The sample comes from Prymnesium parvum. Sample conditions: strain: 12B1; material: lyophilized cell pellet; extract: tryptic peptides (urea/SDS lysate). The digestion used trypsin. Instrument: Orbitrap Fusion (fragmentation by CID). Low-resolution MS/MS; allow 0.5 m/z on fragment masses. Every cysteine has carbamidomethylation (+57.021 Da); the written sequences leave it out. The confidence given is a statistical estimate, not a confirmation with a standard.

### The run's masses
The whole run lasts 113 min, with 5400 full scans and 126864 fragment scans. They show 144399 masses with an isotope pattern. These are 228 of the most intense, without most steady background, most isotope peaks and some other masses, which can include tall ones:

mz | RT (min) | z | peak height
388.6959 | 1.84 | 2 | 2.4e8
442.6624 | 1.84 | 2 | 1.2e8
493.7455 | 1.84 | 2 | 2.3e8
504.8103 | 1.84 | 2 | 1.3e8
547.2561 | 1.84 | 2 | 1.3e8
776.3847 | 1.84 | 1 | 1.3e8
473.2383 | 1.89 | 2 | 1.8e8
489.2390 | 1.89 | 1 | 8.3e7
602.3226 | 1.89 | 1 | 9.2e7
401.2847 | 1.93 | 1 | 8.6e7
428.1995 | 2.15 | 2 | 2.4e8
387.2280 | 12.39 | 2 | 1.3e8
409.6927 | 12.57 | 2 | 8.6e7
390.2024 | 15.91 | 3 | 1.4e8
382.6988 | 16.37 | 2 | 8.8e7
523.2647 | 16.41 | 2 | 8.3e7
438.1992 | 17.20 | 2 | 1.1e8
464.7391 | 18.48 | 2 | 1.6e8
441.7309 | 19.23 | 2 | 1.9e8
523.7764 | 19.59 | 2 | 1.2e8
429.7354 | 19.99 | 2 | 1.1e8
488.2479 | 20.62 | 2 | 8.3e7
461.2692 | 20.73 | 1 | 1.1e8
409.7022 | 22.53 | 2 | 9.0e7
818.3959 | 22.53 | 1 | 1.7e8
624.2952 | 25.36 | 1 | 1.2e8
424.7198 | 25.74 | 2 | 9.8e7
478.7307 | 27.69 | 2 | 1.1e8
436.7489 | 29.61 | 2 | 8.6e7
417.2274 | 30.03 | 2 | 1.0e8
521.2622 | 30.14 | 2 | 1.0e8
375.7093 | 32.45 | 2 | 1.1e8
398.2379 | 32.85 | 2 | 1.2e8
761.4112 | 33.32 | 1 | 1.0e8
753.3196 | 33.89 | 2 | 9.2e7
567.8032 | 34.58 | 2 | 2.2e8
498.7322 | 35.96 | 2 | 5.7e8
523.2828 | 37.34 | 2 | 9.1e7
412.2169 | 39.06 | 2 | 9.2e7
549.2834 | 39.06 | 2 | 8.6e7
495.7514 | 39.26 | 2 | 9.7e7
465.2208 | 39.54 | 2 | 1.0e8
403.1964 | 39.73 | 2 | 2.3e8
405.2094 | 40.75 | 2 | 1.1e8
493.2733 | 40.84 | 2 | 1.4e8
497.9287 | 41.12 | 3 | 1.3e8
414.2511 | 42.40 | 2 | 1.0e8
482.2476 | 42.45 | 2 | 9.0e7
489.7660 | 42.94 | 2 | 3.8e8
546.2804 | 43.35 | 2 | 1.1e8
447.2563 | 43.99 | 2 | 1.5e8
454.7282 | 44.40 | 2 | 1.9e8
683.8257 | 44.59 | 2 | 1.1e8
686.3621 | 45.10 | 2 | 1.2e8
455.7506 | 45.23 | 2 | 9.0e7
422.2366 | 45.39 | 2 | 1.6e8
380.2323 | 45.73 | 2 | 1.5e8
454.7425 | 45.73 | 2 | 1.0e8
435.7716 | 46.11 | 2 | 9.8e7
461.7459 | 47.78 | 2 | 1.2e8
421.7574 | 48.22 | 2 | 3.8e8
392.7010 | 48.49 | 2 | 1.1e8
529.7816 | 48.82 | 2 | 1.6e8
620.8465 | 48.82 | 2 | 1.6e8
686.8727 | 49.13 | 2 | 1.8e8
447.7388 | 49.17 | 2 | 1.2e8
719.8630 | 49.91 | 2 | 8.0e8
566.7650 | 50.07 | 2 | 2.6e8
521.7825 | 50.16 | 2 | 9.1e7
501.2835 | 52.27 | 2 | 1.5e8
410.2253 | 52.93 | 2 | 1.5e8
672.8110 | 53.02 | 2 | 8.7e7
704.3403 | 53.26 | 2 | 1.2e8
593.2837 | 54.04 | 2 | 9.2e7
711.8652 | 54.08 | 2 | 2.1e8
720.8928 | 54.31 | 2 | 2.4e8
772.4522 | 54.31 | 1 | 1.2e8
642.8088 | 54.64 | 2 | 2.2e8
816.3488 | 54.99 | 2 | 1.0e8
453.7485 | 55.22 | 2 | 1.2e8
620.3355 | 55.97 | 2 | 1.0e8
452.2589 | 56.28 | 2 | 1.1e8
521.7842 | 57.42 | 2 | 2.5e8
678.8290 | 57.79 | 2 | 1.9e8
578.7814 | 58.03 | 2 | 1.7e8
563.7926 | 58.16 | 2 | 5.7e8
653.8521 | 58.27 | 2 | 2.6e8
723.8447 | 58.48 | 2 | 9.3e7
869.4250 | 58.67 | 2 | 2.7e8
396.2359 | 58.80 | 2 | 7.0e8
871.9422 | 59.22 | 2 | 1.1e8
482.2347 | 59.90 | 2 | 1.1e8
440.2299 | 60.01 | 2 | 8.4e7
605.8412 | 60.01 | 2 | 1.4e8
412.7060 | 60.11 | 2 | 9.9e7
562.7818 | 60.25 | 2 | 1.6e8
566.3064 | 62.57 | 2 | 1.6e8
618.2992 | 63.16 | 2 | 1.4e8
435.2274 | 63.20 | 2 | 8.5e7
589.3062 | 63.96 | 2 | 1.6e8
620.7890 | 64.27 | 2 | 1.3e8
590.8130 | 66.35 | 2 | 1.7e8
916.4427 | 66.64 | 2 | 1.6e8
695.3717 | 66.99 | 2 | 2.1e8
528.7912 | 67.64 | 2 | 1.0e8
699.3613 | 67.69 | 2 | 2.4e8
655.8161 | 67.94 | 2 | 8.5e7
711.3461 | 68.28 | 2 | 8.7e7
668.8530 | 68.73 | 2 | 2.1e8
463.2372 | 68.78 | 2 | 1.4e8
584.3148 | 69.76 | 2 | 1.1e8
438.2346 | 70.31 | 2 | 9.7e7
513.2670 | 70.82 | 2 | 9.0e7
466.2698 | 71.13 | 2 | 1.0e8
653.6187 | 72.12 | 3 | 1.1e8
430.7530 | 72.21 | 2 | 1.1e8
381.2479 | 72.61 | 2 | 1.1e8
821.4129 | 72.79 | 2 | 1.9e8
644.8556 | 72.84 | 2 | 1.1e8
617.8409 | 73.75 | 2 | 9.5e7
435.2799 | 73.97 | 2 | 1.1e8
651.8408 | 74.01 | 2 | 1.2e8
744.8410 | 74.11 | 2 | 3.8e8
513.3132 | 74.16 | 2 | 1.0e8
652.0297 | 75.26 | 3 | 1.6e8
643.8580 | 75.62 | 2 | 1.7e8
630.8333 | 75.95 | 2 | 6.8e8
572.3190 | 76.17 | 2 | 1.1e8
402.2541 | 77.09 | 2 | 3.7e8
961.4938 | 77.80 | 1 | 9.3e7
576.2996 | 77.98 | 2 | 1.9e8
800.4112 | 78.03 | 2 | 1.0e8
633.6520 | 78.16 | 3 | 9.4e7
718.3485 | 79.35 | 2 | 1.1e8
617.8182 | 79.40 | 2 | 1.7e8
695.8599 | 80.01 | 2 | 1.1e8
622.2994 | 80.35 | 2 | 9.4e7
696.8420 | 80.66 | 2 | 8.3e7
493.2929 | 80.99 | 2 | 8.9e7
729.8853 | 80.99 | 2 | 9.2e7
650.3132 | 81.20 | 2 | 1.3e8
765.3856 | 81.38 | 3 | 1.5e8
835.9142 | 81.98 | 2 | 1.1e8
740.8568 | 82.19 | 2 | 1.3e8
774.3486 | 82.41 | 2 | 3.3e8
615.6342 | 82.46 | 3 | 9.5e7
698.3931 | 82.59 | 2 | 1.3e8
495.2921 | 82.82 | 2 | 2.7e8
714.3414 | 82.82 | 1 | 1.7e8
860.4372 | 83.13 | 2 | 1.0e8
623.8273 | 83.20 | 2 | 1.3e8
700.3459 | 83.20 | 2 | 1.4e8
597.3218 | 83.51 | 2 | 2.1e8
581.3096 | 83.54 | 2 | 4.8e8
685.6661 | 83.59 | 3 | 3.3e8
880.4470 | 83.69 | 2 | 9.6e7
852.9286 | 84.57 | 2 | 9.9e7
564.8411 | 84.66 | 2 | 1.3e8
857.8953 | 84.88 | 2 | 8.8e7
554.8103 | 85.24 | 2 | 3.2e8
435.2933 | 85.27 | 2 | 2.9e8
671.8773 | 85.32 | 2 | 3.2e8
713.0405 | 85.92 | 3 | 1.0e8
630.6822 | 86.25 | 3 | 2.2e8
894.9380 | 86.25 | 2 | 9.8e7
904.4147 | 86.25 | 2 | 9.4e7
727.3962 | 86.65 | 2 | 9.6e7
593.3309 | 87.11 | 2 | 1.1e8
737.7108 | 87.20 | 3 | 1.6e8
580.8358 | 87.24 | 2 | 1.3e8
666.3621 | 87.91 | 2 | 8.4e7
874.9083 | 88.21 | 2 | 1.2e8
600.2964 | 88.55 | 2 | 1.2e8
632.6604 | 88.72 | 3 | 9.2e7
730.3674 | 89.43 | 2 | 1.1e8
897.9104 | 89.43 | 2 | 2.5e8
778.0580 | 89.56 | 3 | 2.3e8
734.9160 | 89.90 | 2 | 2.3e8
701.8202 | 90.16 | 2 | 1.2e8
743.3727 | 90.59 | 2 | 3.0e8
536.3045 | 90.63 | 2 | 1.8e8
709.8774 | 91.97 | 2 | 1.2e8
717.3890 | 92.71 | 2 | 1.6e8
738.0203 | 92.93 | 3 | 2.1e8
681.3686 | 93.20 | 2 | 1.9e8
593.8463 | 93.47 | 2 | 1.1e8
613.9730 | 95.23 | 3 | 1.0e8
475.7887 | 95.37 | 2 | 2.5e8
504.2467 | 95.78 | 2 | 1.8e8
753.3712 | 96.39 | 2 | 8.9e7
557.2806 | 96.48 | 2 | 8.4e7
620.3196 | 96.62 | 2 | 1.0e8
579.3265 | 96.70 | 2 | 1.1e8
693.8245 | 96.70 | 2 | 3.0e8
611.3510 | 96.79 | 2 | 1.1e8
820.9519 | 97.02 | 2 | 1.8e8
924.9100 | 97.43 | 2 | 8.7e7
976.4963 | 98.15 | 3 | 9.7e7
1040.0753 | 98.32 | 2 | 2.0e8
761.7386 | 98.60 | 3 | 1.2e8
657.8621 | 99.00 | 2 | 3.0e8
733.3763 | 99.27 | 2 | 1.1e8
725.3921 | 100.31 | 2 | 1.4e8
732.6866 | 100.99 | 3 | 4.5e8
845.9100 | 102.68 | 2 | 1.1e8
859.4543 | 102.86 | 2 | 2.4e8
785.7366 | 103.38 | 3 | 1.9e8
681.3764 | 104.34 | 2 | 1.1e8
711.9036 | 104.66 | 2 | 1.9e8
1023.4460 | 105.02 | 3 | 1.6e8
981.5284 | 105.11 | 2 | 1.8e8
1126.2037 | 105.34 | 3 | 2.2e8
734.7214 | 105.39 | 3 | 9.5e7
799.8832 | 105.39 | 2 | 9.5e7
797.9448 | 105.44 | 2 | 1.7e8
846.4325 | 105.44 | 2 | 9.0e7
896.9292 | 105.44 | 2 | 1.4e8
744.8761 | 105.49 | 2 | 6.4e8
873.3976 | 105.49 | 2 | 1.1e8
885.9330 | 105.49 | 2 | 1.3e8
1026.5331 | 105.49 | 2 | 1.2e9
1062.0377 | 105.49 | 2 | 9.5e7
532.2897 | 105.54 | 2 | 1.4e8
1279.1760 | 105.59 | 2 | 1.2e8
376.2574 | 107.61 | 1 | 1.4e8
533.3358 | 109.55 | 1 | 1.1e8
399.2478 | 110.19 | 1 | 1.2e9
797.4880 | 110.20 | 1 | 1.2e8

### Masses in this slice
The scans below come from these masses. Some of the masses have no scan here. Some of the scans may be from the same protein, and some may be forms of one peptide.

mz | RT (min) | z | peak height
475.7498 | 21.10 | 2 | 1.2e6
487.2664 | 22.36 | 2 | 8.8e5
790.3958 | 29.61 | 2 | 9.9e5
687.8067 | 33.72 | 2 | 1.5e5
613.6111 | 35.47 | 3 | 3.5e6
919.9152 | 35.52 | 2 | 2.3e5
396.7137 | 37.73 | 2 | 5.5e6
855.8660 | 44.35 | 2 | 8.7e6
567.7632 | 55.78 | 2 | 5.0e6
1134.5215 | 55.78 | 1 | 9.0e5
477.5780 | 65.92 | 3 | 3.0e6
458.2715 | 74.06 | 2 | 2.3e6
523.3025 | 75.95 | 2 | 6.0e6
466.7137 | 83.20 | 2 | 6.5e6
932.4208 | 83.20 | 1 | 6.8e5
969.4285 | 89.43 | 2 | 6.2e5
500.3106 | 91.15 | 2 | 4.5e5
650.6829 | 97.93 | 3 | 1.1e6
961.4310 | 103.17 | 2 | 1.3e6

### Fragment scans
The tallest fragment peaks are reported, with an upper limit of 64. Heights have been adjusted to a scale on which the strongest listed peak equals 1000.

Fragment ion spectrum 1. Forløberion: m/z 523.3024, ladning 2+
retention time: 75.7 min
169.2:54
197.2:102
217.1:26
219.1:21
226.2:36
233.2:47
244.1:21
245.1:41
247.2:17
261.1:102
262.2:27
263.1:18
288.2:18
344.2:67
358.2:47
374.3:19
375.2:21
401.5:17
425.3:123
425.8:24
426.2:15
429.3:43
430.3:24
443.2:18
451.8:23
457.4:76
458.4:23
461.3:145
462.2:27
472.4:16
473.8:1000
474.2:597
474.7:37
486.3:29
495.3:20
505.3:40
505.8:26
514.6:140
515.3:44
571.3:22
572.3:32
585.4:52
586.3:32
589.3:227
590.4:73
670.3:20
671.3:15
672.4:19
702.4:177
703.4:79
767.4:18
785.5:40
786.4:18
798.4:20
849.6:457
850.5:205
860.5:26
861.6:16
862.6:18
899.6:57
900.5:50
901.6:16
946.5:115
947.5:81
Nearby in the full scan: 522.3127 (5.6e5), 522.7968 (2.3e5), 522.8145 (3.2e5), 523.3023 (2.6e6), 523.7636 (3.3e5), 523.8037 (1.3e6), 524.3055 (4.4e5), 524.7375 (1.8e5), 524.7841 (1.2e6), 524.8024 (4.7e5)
Putative peptide: VPFLQSINK
Confidence: firm
Fragment matches: y8 2+ 473.8, y7 849.6, y5 589.3, y7 isotope 850.5, y6 702.4, y4 461.3, precursor-H2O 2+ 514.6, y7 2+ 425.3, y8 946.5, b2 197.2, y2 261.1, y8 isotope 947.5, y6 isotope 703.4, b4 457.4, y5 isotope 590.4, b3 344.2, b8 899.6, a2 169.2, b5 585.4, a4 429.3, b7 785.5, y5-NH3 572.3, y4 isotope 462.2, b4 isotope 458.4, y5-H2O 571.3, y2-NH3 244.1, y3 374.3, b6 672.4, b7 isotope 786.4

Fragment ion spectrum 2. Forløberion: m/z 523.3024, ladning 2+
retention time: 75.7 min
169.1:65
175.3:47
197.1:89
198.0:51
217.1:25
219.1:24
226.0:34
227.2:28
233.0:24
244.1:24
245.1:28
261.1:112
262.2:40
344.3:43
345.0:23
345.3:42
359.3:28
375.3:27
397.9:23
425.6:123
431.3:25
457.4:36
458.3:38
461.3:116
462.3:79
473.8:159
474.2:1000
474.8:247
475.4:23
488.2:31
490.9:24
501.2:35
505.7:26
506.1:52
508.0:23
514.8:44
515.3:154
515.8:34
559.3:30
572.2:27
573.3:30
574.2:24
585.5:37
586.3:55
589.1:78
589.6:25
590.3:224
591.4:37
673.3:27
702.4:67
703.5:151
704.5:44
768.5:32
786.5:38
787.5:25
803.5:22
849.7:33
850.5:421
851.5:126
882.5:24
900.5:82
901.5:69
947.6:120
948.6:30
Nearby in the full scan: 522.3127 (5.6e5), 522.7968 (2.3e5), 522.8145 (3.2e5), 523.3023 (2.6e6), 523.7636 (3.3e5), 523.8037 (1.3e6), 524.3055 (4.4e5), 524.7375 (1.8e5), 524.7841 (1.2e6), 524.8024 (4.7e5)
Same precursor as scan 1 and at about the same time. Recurring here: that scan's b2, b3, b5, y2, y4, y6, y7 2+ and y8 2+.
Putative peptide: VPFLQSINK
Confidence: firm
Fragment matches: y8 2+ 474.2, precursor-NH3 2+ 515.3, y7 2+ 425.6, y4 461.3, y2 261.1, b2 197.1, y6 702.4, a2 169.1, b3 344.3, b5 585.5, y2-NH3 244.1, b8-NH3 882.5

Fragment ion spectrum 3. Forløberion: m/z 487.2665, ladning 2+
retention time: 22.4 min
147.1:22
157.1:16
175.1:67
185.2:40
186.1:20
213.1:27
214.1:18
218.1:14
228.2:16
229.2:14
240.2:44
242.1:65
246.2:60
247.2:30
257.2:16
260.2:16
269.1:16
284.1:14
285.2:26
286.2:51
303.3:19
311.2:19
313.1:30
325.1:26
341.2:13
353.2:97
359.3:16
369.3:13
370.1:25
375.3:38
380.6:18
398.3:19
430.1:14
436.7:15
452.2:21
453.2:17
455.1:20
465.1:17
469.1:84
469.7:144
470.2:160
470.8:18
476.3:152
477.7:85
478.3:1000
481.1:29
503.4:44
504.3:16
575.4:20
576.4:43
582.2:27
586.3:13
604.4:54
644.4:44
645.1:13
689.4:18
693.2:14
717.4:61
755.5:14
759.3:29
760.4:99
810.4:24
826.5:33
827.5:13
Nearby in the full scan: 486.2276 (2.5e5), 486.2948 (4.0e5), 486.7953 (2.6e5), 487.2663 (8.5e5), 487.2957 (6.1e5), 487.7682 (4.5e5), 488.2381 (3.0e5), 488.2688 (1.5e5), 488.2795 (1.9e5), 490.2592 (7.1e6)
Putative peptide: QQLQTEVK
Confidence: firm
Fragment matches: precursor-H2O 2+ 478.3, a4 470.2, y4 476.3, b3-NH3 353.2, y6 717.4, y2 246.2, y5 604.4, b2-NH3 240.2, y3 375.3, b5-NH3 582.2, b3 370.1, b7-NH3 810.4, y1 147.1

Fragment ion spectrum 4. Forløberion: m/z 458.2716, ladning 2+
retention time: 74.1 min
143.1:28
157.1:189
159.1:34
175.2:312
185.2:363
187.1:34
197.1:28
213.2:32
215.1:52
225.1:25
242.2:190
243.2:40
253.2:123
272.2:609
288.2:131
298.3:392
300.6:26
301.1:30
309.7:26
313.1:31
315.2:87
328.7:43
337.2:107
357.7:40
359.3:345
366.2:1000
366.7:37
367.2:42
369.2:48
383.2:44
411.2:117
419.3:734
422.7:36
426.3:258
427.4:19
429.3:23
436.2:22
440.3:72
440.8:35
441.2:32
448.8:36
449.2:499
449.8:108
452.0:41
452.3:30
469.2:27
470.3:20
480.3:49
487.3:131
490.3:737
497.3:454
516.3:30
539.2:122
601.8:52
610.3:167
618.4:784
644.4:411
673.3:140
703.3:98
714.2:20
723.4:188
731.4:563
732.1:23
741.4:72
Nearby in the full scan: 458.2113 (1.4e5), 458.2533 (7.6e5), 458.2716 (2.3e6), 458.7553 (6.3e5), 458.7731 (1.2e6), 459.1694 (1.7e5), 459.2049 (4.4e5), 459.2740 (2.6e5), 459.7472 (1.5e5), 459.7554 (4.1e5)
Putative peptide: ALLQAFPR
Confidence: firm
Fragment matches: y6 2+ 366.2, y5 618.4, y4 490.3, y3 419.3, y2 272.2, y6 731.4, precursor-H2O 2+ 449.2, b5 497.3, b6 644.4, b3 298.3, b2 185.2, y1 175.2, b4 426.3, a2 or y1-H2O 157.1, b7-H2O 723.4, b7 741.4, b5-NH3 480.3, y5 2+ 309.7, b4 isotope 427.4

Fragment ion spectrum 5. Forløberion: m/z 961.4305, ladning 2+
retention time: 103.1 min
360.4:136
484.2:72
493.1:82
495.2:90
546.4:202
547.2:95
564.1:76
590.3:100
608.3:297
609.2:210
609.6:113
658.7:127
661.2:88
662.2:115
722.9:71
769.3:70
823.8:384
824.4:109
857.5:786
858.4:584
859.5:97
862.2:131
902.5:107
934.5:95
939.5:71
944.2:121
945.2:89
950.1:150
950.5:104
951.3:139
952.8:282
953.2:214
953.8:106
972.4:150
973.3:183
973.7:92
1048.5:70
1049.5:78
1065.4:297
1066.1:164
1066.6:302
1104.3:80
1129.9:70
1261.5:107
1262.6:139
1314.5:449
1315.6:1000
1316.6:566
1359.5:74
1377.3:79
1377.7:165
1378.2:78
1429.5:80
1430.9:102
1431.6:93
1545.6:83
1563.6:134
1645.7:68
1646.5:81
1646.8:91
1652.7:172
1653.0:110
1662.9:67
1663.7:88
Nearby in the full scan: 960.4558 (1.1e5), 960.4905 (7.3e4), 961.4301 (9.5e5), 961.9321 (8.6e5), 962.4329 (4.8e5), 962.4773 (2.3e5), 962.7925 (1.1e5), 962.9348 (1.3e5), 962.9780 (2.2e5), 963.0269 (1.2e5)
Putative peptide: YLTDDPNMDPVDWVNK
Confidence: firm
Fragment matches: y7 857.5, y11 1314.5, y14 2+ 823.8, b5 608.3, b9 1065.4, y4 546.4, y8 972.4, y3 360.4, y10 2+ 609.6, b11 1261.5, b8 950.5, b5-H2O 590.3, y4 isotope 547.2, y5 661.2, b13-NH3 1545.6, b4 493.1, y14 isotope 1646.5, y12 1429.5, b12-NH3 1359.5, b9-NH3 1048.5, y14 1645.7

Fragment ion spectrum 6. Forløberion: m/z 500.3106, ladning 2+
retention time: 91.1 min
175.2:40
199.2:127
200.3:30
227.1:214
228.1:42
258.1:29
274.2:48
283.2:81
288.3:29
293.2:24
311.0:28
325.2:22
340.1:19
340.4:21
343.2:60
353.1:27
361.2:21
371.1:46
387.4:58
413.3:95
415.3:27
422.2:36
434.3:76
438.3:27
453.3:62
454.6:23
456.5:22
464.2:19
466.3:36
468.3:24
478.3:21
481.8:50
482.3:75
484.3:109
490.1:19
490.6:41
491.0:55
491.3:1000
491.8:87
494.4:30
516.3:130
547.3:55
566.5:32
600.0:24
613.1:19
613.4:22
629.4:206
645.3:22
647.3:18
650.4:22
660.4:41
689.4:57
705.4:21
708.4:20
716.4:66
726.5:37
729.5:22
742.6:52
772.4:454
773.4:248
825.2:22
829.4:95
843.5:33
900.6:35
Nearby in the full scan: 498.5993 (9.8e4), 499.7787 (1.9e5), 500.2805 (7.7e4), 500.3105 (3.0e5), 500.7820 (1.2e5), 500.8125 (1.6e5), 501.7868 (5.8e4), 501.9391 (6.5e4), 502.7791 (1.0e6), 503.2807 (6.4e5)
Putative peptide: VGTLLELVR
Confidence: firm
Fragment matches: precursor-H2O 2+ 491.3, y5 629.4, y4 516.3, b5 484.3, y7-H2O 2+ 413.3, y3 387.4, y6 742.6, y2 274.2, b4 371.1, y1 175.2, b7 726.5, b5-H2O 466.3, y8 900.6, y7 843.5, b3 258.1, b4-H2O 353.1, b6 613.4, b7-H2O 708.4

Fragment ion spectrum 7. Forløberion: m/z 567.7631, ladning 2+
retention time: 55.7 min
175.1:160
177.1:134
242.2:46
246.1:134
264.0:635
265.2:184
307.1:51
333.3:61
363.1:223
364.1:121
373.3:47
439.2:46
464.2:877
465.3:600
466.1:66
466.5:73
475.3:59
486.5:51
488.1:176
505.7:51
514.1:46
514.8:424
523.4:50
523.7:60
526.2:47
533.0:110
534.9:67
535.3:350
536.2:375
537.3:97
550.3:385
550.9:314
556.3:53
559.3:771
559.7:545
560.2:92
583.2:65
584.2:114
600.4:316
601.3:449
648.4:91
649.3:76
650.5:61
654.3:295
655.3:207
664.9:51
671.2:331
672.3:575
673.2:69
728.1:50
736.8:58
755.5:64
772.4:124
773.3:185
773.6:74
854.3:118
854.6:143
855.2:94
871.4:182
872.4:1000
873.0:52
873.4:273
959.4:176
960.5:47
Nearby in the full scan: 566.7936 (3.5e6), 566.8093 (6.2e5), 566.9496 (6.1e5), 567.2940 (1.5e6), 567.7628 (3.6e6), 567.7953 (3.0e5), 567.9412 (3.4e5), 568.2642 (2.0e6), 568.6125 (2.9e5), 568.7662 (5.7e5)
Putative peptide: AADDNLATVSSA
Confidence: firm
Fragment matches: y5 464.2, y3 264.0, precursor-NH3 2+ 559.7, y6 535.3, b7 671.2, b6 600.4, b7-NH3 654.3, y4 363.1, b9 871.4, y2 177.1, y3-H2O 246.1, b8 772.4, b9-NH3 854.3, y7 648.4, b6-NH3 583.2, b4 373.3

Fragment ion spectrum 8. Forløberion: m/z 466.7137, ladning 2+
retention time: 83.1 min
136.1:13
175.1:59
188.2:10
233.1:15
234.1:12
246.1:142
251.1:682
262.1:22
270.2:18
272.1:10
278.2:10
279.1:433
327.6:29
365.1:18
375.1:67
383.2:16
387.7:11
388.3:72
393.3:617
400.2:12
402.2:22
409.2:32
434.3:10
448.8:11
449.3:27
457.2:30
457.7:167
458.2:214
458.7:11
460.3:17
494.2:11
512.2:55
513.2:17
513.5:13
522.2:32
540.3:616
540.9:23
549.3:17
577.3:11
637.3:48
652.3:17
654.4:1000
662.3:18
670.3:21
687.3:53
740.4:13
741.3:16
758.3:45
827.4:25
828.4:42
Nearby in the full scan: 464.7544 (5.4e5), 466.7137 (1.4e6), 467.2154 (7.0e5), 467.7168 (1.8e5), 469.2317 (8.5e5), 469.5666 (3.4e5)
Putative peptide: DYNFFAR
Confidence: firm
Fragment matches: y5 654.4, a2 251.1, y3 393.3, y4 or b4 540.3, b2 279.1, precursor-H2O 2+ 457.7, y2 246.1, b3-H2O 375.1, y1 175.1, a4 512.2, b5 687.3, y5-NH3 637.3, b6 758.3, b4-H2O 522.2, y6 2+ 409.2, y5 2+ 327.6, b5-NH3 670.3

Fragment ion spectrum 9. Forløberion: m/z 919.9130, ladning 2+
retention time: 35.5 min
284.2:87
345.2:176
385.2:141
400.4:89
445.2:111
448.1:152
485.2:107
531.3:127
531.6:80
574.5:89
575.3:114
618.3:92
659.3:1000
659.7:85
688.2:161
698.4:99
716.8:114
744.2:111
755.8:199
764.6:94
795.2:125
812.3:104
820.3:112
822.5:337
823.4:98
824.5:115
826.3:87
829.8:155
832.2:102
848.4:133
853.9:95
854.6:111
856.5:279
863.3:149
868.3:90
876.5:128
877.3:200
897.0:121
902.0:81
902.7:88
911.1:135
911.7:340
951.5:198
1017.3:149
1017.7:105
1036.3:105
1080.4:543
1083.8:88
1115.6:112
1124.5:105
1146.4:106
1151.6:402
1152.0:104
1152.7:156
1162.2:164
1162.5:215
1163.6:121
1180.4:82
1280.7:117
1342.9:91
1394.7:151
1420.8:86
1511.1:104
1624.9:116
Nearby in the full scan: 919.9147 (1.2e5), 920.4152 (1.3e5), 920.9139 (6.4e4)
Putative peptide: ITDDNEAEEYPDATKK
Confidence: firm
Fragment matches: y6 659.3, y9 1080.4, y10 1151.6, y7 822.5, b10-H2O 1162.5, y8 951.5, b6 688.2, y12 1394.7, b9 1017.3, precursor-H2O 2+ 911.1, a5 531.3, b10-H2O isotope 1163.6, y11 1280.7, y14 1624.9, b4 445.2, y7 isotope 823.4, b10 1180.4, y9-H2O 2+ 531.6

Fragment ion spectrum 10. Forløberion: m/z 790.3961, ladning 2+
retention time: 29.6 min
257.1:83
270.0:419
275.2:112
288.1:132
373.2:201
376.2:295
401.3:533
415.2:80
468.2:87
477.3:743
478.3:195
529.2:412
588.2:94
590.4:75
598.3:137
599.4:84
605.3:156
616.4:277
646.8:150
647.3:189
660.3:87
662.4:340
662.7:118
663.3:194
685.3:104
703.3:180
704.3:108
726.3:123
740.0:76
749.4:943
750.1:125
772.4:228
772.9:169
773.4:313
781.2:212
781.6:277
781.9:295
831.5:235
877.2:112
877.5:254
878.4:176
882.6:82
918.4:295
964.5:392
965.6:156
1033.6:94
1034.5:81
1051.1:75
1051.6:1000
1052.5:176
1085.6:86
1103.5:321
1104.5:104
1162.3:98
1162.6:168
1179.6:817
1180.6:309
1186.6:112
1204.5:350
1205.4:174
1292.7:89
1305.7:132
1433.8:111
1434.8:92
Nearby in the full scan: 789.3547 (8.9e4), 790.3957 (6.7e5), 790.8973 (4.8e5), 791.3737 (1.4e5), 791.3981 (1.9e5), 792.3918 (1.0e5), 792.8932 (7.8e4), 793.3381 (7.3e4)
Putative peptide: SSLIQSSQSGQTTQK
Confidence: firm
Fragment matches: y10 1051.6, y7 749.4, y11 1179.6, y4 477.3, b4 401.3, b5 529.2, y9 964.5, b12 1204.5, y6 662.4, b11 1103.5, y11 isotope 1180.6, y3 376.2, b9 918.4, b6 616.4, precursor-H2O 2+ 781.6, y8 877.5, b8 831.5, a4 373.2, y4 isotope 478.3, b7 703.3, y8 isotope 878.4, y10 isotope 1052.5, b12 isotope 1205.4, y11-NH3 1162.6, y5 605.3, y9 isotope 965.6, y12 2+ 646.8, b6-H2O 598.3, b3 288.1, b13 1305.7, b12-H2O 1186.6, y2 275.2, b14 1433.8, b7 isotope 704.3, b7-H2O 685.3, b11 isotope 1104.5, y5-NH3 or a6 588.2, b14 isotope 1434.8, y12 1292.7, b11-H2O 1085.6, y2-H2O 257.1, y11 2+ 590.4

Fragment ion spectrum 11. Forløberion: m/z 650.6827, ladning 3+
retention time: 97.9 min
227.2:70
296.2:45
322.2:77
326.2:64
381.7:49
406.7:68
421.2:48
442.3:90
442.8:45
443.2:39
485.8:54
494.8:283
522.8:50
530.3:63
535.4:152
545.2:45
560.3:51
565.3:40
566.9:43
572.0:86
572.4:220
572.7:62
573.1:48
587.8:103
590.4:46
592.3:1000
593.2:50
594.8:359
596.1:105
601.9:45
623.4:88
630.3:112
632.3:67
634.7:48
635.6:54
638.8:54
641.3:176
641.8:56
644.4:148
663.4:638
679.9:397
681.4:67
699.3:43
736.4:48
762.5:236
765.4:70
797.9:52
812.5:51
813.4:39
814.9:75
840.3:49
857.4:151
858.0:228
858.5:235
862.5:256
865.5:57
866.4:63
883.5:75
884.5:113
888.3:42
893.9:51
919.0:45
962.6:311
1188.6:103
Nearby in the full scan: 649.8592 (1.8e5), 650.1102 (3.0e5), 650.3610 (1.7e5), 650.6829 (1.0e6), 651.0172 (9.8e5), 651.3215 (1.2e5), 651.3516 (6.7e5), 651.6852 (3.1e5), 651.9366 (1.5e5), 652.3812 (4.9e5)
Putative peptide: LLELLHQDPEVAGNVFR
Confidence: firm
Fragment matches: y5 592.3, y6 663.4, b12 2+ 679.9, b10 2+ 594.8, b8 962.6, y9 2+ or y13 3+ 494.8, y15 2+ 862.5, y7 762.5, y4 535.4, b11 2+ 644.4, b10 1188.6, y2 322.2, b15 2+ 814.9, b2 227.2, b14 2+ 765.4, b9 2+ 530.3, y14 2+ 797.9, y5 isotope 593.2, y7 2+ 381.7, y3 421.2, y16 2+ 919.0

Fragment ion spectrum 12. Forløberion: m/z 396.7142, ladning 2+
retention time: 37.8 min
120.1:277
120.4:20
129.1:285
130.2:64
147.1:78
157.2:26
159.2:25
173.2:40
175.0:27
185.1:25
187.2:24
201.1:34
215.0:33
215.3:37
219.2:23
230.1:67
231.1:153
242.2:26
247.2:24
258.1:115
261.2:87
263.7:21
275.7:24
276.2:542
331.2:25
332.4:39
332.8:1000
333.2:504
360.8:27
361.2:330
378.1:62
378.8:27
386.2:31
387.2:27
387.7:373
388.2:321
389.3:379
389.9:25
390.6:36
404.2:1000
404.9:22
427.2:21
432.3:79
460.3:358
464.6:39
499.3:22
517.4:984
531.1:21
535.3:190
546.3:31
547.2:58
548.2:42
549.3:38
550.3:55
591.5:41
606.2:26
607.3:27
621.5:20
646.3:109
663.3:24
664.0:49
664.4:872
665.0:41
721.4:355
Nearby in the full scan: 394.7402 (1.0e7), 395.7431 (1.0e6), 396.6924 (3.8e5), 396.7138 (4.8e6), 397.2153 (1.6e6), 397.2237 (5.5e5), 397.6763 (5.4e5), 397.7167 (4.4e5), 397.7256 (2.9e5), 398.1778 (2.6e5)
Putative peptide: AGFLAGEK
Confidence: firm
Fragment matches: y4 404.2, y6 2+ 332.8, y5 517.4, y6 664.4, y2 or b3 276.2, y3 333.2, b4 389.3, precursor-H2O 2+ 387.7, b5 460.3, y7 721.4, y7 2+ 361.2, b2 129.1, immonium F 120.1, b3-H2O or y2-H2O 258.1, b7 646.3, a5 432.3, y1 147.1, y4-H2O 386.2

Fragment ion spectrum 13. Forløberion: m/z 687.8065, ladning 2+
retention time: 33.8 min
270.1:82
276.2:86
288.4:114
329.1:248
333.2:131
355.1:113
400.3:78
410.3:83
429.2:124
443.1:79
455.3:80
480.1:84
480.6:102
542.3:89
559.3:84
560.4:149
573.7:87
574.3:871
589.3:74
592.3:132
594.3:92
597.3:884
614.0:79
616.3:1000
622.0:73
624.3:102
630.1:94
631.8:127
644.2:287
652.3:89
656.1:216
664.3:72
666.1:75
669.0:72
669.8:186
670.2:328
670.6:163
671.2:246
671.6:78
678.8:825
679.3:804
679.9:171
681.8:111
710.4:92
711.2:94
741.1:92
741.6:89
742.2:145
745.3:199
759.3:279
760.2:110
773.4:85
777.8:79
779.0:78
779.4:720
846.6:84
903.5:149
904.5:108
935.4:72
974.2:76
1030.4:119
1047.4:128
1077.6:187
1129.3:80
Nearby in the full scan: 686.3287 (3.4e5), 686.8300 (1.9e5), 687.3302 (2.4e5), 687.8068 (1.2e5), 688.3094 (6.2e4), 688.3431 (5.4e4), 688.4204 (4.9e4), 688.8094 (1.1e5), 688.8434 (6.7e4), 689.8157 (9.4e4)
Putative peptide: DLDQGTEPGESAR
Confidence: firm
Fragment matches: y6 616.3, precursor-H2O 2+ 678.8, b7 759.3, y7 745.3, y9 903.5, b7-NH3 742.2, y3 333.2, b7 isotope 760.2, y9 isotope 904.5, y9-H2O 2+ 443.1

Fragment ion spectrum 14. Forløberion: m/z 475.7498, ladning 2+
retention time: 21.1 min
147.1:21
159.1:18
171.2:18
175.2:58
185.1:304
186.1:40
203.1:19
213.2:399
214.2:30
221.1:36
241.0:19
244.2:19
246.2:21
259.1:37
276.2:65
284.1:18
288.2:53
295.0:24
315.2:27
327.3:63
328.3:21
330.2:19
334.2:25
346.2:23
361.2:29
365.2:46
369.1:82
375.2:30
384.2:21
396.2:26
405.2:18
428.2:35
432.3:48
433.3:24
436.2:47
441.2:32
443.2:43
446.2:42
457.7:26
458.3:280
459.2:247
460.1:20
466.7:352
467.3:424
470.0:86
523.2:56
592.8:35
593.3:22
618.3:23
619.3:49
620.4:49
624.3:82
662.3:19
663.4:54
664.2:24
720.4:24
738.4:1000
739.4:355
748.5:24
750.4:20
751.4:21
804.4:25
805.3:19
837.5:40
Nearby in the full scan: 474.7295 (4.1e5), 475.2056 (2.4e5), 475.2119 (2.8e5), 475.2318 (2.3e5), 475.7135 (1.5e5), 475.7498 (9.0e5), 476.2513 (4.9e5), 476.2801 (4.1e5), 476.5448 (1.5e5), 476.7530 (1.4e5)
Putative peptide: IVNTSASMK
Confidence: firm
Fragment matches: y7 738.4, b2 213.2, y7 isotope 739.4, precursor-H2O 2+ 466.7, a2 185.1, y6 624.3, b3 327.3, y5 523.2, y4 436.2, y3 365.2, y8 837.5, b4 428.2, b8 804.4, y7-H2O 720.4, y1 147.1

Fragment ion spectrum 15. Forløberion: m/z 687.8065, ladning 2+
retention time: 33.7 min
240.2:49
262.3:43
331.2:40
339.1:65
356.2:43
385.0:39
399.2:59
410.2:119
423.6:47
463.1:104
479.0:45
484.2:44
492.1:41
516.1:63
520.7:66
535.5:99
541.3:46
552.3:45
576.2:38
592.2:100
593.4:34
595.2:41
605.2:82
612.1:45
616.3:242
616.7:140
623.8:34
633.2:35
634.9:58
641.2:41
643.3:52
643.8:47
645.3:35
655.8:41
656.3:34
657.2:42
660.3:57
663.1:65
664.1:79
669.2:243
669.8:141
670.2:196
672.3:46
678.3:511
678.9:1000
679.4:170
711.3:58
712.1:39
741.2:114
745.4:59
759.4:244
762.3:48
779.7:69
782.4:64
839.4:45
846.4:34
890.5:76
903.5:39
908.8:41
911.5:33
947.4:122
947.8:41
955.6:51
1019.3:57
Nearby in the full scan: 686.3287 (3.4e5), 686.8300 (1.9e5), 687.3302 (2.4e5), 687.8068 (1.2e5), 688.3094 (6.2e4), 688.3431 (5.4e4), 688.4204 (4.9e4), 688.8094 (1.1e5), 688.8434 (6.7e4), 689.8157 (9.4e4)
The same precursor as scan 13 and at about the same time. Recurring here: scan 13's b7, y6, y7 and y9.
Putative peptide: DLDQGTEPGESAR
Confidence: good
Fragment matches: precursor-H2O 2+ 678.9, b7 759.4, y6 616.3, b7-H2O 741.2, y7 745.4, b8-NH3 839.4, y9 903.5, y8 846.4

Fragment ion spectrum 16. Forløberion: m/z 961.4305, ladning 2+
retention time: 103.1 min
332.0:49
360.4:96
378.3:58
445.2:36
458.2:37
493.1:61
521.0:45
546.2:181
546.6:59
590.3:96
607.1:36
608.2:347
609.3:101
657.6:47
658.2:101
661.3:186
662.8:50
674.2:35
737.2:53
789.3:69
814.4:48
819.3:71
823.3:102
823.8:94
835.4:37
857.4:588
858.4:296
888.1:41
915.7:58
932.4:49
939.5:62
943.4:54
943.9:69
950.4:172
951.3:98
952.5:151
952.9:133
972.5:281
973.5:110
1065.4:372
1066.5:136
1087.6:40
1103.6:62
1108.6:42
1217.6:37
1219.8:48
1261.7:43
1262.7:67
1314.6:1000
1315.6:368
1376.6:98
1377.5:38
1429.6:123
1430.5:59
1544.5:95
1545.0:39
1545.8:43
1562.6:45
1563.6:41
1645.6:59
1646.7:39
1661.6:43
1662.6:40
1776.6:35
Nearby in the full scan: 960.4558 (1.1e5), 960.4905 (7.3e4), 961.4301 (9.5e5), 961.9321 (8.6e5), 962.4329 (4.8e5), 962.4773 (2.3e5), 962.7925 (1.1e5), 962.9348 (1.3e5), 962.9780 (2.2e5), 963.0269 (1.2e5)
The same precursor as scan 5 and at about the same time. Shared peaks include that scan's b9, y4, y5, y7, y8, y11, y12 and y14.
Putative peptide: YLTDDPNMDPVDWVNK
Confidence: firm
Fragment matches: y11 1314.6, y7 857.4, b9 1065.4, y11 isotope 1315.6, b5 608.2, y7 isotope 858.4, y8 972.5, y5 661.3, y4 546.2, b8 950.4, precursor-H2O 2+ 952.5, b9 isotope 1066.5, y12 1429.6, y8 isotope 973.5, y14 2+ 823.3, y11 2+ 658.2, b8 isotope 951.3, b12 1376.6, b5-H2O 590.3, y3 or b3-H2O 360.4, y13 or b13-H2O 1544.5, b7 819.3, y9 1103.6, b4 493.1, y12 isotope 1430.5, y14 1645.6, b3 378.3, b8-H2O 932.4, y14-H2O 2+ 814.4, b13 1562.6, b14 1661.6, b13 isotope 1563.6, b14 isotope 1662.6, y14 isotope 1646.7, b12 isotope 1377.5, y10 1217.6

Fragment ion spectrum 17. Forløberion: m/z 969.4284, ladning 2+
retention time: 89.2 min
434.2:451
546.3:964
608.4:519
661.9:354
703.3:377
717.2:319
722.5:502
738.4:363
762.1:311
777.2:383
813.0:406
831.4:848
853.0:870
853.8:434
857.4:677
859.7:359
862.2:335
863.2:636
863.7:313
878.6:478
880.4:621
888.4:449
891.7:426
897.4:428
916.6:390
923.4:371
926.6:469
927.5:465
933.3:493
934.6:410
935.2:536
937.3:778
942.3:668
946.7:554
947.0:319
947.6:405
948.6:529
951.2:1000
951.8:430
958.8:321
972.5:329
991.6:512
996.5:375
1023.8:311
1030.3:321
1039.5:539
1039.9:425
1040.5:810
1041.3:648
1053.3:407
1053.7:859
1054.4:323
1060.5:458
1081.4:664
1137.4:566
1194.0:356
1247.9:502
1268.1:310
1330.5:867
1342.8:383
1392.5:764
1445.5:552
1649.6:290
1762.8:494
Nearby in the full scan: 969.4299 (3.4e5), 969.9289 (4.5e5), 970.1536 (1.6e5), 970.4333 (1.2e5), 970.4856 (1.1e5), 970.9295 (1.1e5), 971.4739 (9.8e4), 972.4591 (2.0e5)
Against scan 5, the neutral mass is about 16.00 Da heavier. Shared peaks include scan 5's y4, y7 and y8. Shifted by that mass, divided by the ion's charge: that scan's b9 to 1081.4, y11 to 1330.5, y12 to 1445.5, y14 2+ to 831.4.
Putative peptide: YLTDDPNM(+15.99)DPVDWVNK
Confidence: good
Fragment matches: y4 546.3, y11 1330.5, y14 2+ 831.4, b12 1392.5, y7 857.4, b9 1081.4, y12 1445.5, y8 972.5, a14 1649.6

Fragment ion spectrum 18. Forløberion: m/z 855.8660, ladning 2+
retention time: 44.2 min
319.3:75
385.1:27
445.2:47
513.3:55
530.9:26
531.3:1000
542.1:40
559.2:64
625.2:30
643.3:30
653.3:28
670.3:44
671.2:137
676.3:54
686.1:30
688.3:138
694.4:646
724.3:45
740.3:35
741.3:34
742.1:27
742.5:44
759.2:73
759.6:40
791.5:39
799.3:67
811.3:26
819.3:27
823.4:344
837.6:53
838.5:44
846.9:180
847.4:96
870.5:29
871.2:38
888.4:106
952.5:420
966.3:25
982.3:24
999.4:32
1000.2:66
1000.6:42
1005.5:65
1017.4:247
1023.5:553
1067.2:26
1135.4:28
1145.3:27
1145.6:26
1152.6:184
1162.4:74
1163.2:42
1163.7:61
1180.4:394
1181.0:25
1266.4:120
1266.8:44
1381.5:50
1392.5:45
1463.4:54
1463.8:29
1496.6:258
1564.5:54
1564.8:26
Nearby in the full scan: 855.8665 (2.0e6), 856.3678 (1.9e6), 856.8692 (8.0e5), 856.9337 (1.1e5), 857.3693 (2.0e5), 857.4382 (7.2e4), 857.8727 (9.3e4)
Compared with scan 9, this peptide measures about 128.09 Da lighter. Shared peaks include that scan's b4, b6, b9 and b10. Shifted by that mass: scan 9's y6 to 531.3 (y5 here), y7 to 694.4 (y6 here), y8 to 823.4 (y7 here), y9 to 952.5 (y8 here), y10 to 1023.5 (y9 here).
Putative peptide: ITDDNEAEEYPDATK
Confidence: firm
Fragment matches: y5 531.3, y6 694.4, y9 1023.5, y8 952.5, b10 1180.4, y7 823.4, y13 1496.6, b9 1017.4, y10 1152.6, precursor-H2O 2+ 846.9, b6 688.3, b6-NH3 671.2, y11 1266.4, b8 888.4, y3 319.3, b10-H2O 1162.4, b7 759.2, y9-H2O 1005.5, b5 559.2, y5-H2O 513.3, y6-H2O 676.3, b4 445.2, b12 1392.5, b6-H2O 670.3, b5-NH3 542.1, b9-H2O 999.4, y10-NH3 1135.4

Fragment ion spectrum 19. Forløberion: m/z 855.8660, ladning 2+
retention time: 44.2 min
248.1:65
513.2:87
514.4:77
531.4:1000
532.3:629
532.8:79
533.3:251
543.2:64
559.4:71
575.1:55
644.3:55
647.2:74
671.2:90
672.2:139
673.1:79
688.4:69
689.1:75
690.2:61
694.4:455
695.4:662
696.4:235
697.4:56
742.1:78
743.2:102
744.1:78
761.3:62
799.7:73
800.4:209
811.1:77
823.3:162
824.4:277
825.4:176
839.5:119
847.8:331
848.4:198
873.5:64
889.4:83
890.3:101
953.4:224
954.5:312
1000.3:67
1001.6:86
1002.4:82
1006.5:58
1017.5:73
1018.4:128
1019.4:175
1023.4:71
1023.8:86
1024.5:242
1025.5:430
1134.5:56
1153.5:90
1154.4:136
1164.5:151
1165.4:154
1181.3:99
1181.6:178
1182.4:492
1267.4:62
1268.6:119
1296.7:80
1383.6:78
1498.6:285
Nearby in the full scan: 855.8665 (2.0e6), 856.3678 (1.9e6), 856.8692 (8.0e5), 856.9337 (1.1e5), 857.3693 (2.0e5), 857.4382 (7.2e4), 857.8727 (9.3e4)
The same precursor as scan 18 and at about the same time. Recurring here: that scan's b5, b6, b9, y5, y6, y7 and y9.
Putative peptide: ITDDNEAEEYPDATK
Confidence: firm
Fragment matches: y5 531.4, y6 694.4, precursor-NH3 2+ 847.8, y7 823.3, b6-NH3 671.2, y5-H2O 513.2, b9 1017.5, y14 2+ 799.7, y9 1023.4, b5 559.4, b6 688.4, b9-NH3 1000.3, y2 248.1, y9-NH3 1006.5, y10-H2O 1134.5

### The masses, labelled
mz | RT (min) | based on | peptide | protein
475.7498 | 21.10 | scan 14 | IVNTSASMK | cGMP-dependent protein kinase (A0AB34JF10)
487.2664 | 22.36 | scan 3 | QQLQTEVK | cGMP-dependent protein kinase (A0AB34JF10)
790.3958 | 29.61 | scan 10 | SSLIQSSQSGQTTQK | cGMP-dependent protein kinase (A0AB34JF10)
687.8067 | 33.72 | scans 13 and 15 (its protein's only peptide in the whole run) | DLDQGTEPGESAR | Type VII secretion system protein EssD-like domain-containing protein (A0AB34JM97) (rests on one peptide)
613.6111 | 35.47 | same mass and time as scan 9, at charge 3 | ITDDNEAEEYPDATKK | Uncharacterized protein (A0AB34IY60)
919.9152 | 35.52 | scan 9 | ITDDNEAEEYPDATKK | Uncharacterized protein (A0AB34IY60)
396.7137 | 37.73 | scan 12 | AGFLAGEK | Uncharacterized protein (A0AB34IY60)
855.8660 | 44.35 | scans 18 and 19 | ITDDNEAEEYPDATK | Uncharacterized protein (A0AB34IY60)
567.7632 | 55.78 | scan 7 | AADDNLATVSSA | Uncharacterized protein (A0AB34IY60)
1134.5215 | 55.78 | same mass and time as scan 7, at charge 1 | AADDNLATVSSA | Uncharacterized protein (A0AB34IY60)
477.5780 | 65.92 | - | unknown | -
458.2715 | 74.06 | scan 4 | ALLQAFPR | Uncharacterized protein (A0AB34JVG9)
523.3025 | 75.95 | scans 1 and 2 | VPFLQSINK | Uncharacterized protein (A0AB34IY60)
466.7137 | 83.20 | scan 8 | DYNFFAR | Uncharacterized protein (A0AB34IY60)
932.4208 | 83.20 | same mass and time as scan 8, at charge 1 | DYNFFAR | Uncharacterized protein (A0AB34IY60)
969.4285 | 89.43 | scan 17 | YLTDDPNM(+15.99)DPVDWVNK | Uncharacterized protein (A0AB34IY60)
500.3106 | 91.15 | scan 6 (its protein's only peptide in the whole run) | VGTLLELVR | DUF1995 domain-containing protein (A0AB34JXM2) (rests on one peptide)
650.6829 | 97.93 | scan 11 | LLELLHQDPEVAGNVFR | cGMP-dependent protein kinase (A0AB34JF10)
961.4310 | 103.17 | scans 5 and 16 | YLTDDPNMDPVDWVNK | Uncharacterized protein (A0AB34IY60)

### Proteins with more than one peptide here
- Scans 1, 2, 5, 7, 8, 9, 12, 16, 17, 18 and 19: 7 peptides of Uncharacterized protein (AB1Y20_006577, A0AB34IY60). These scans cover residues 38-53, 166-181, 655-678 and 684-695 of its 695 residues.
- Scans 3, 10, 11 and 14: 4 peptides of cGMP-dependent protein kinase (AB1Y20_023528, A0AB34JF10). These scans cover residues 113-129, 139-162 and 566-573 of its 988 residues.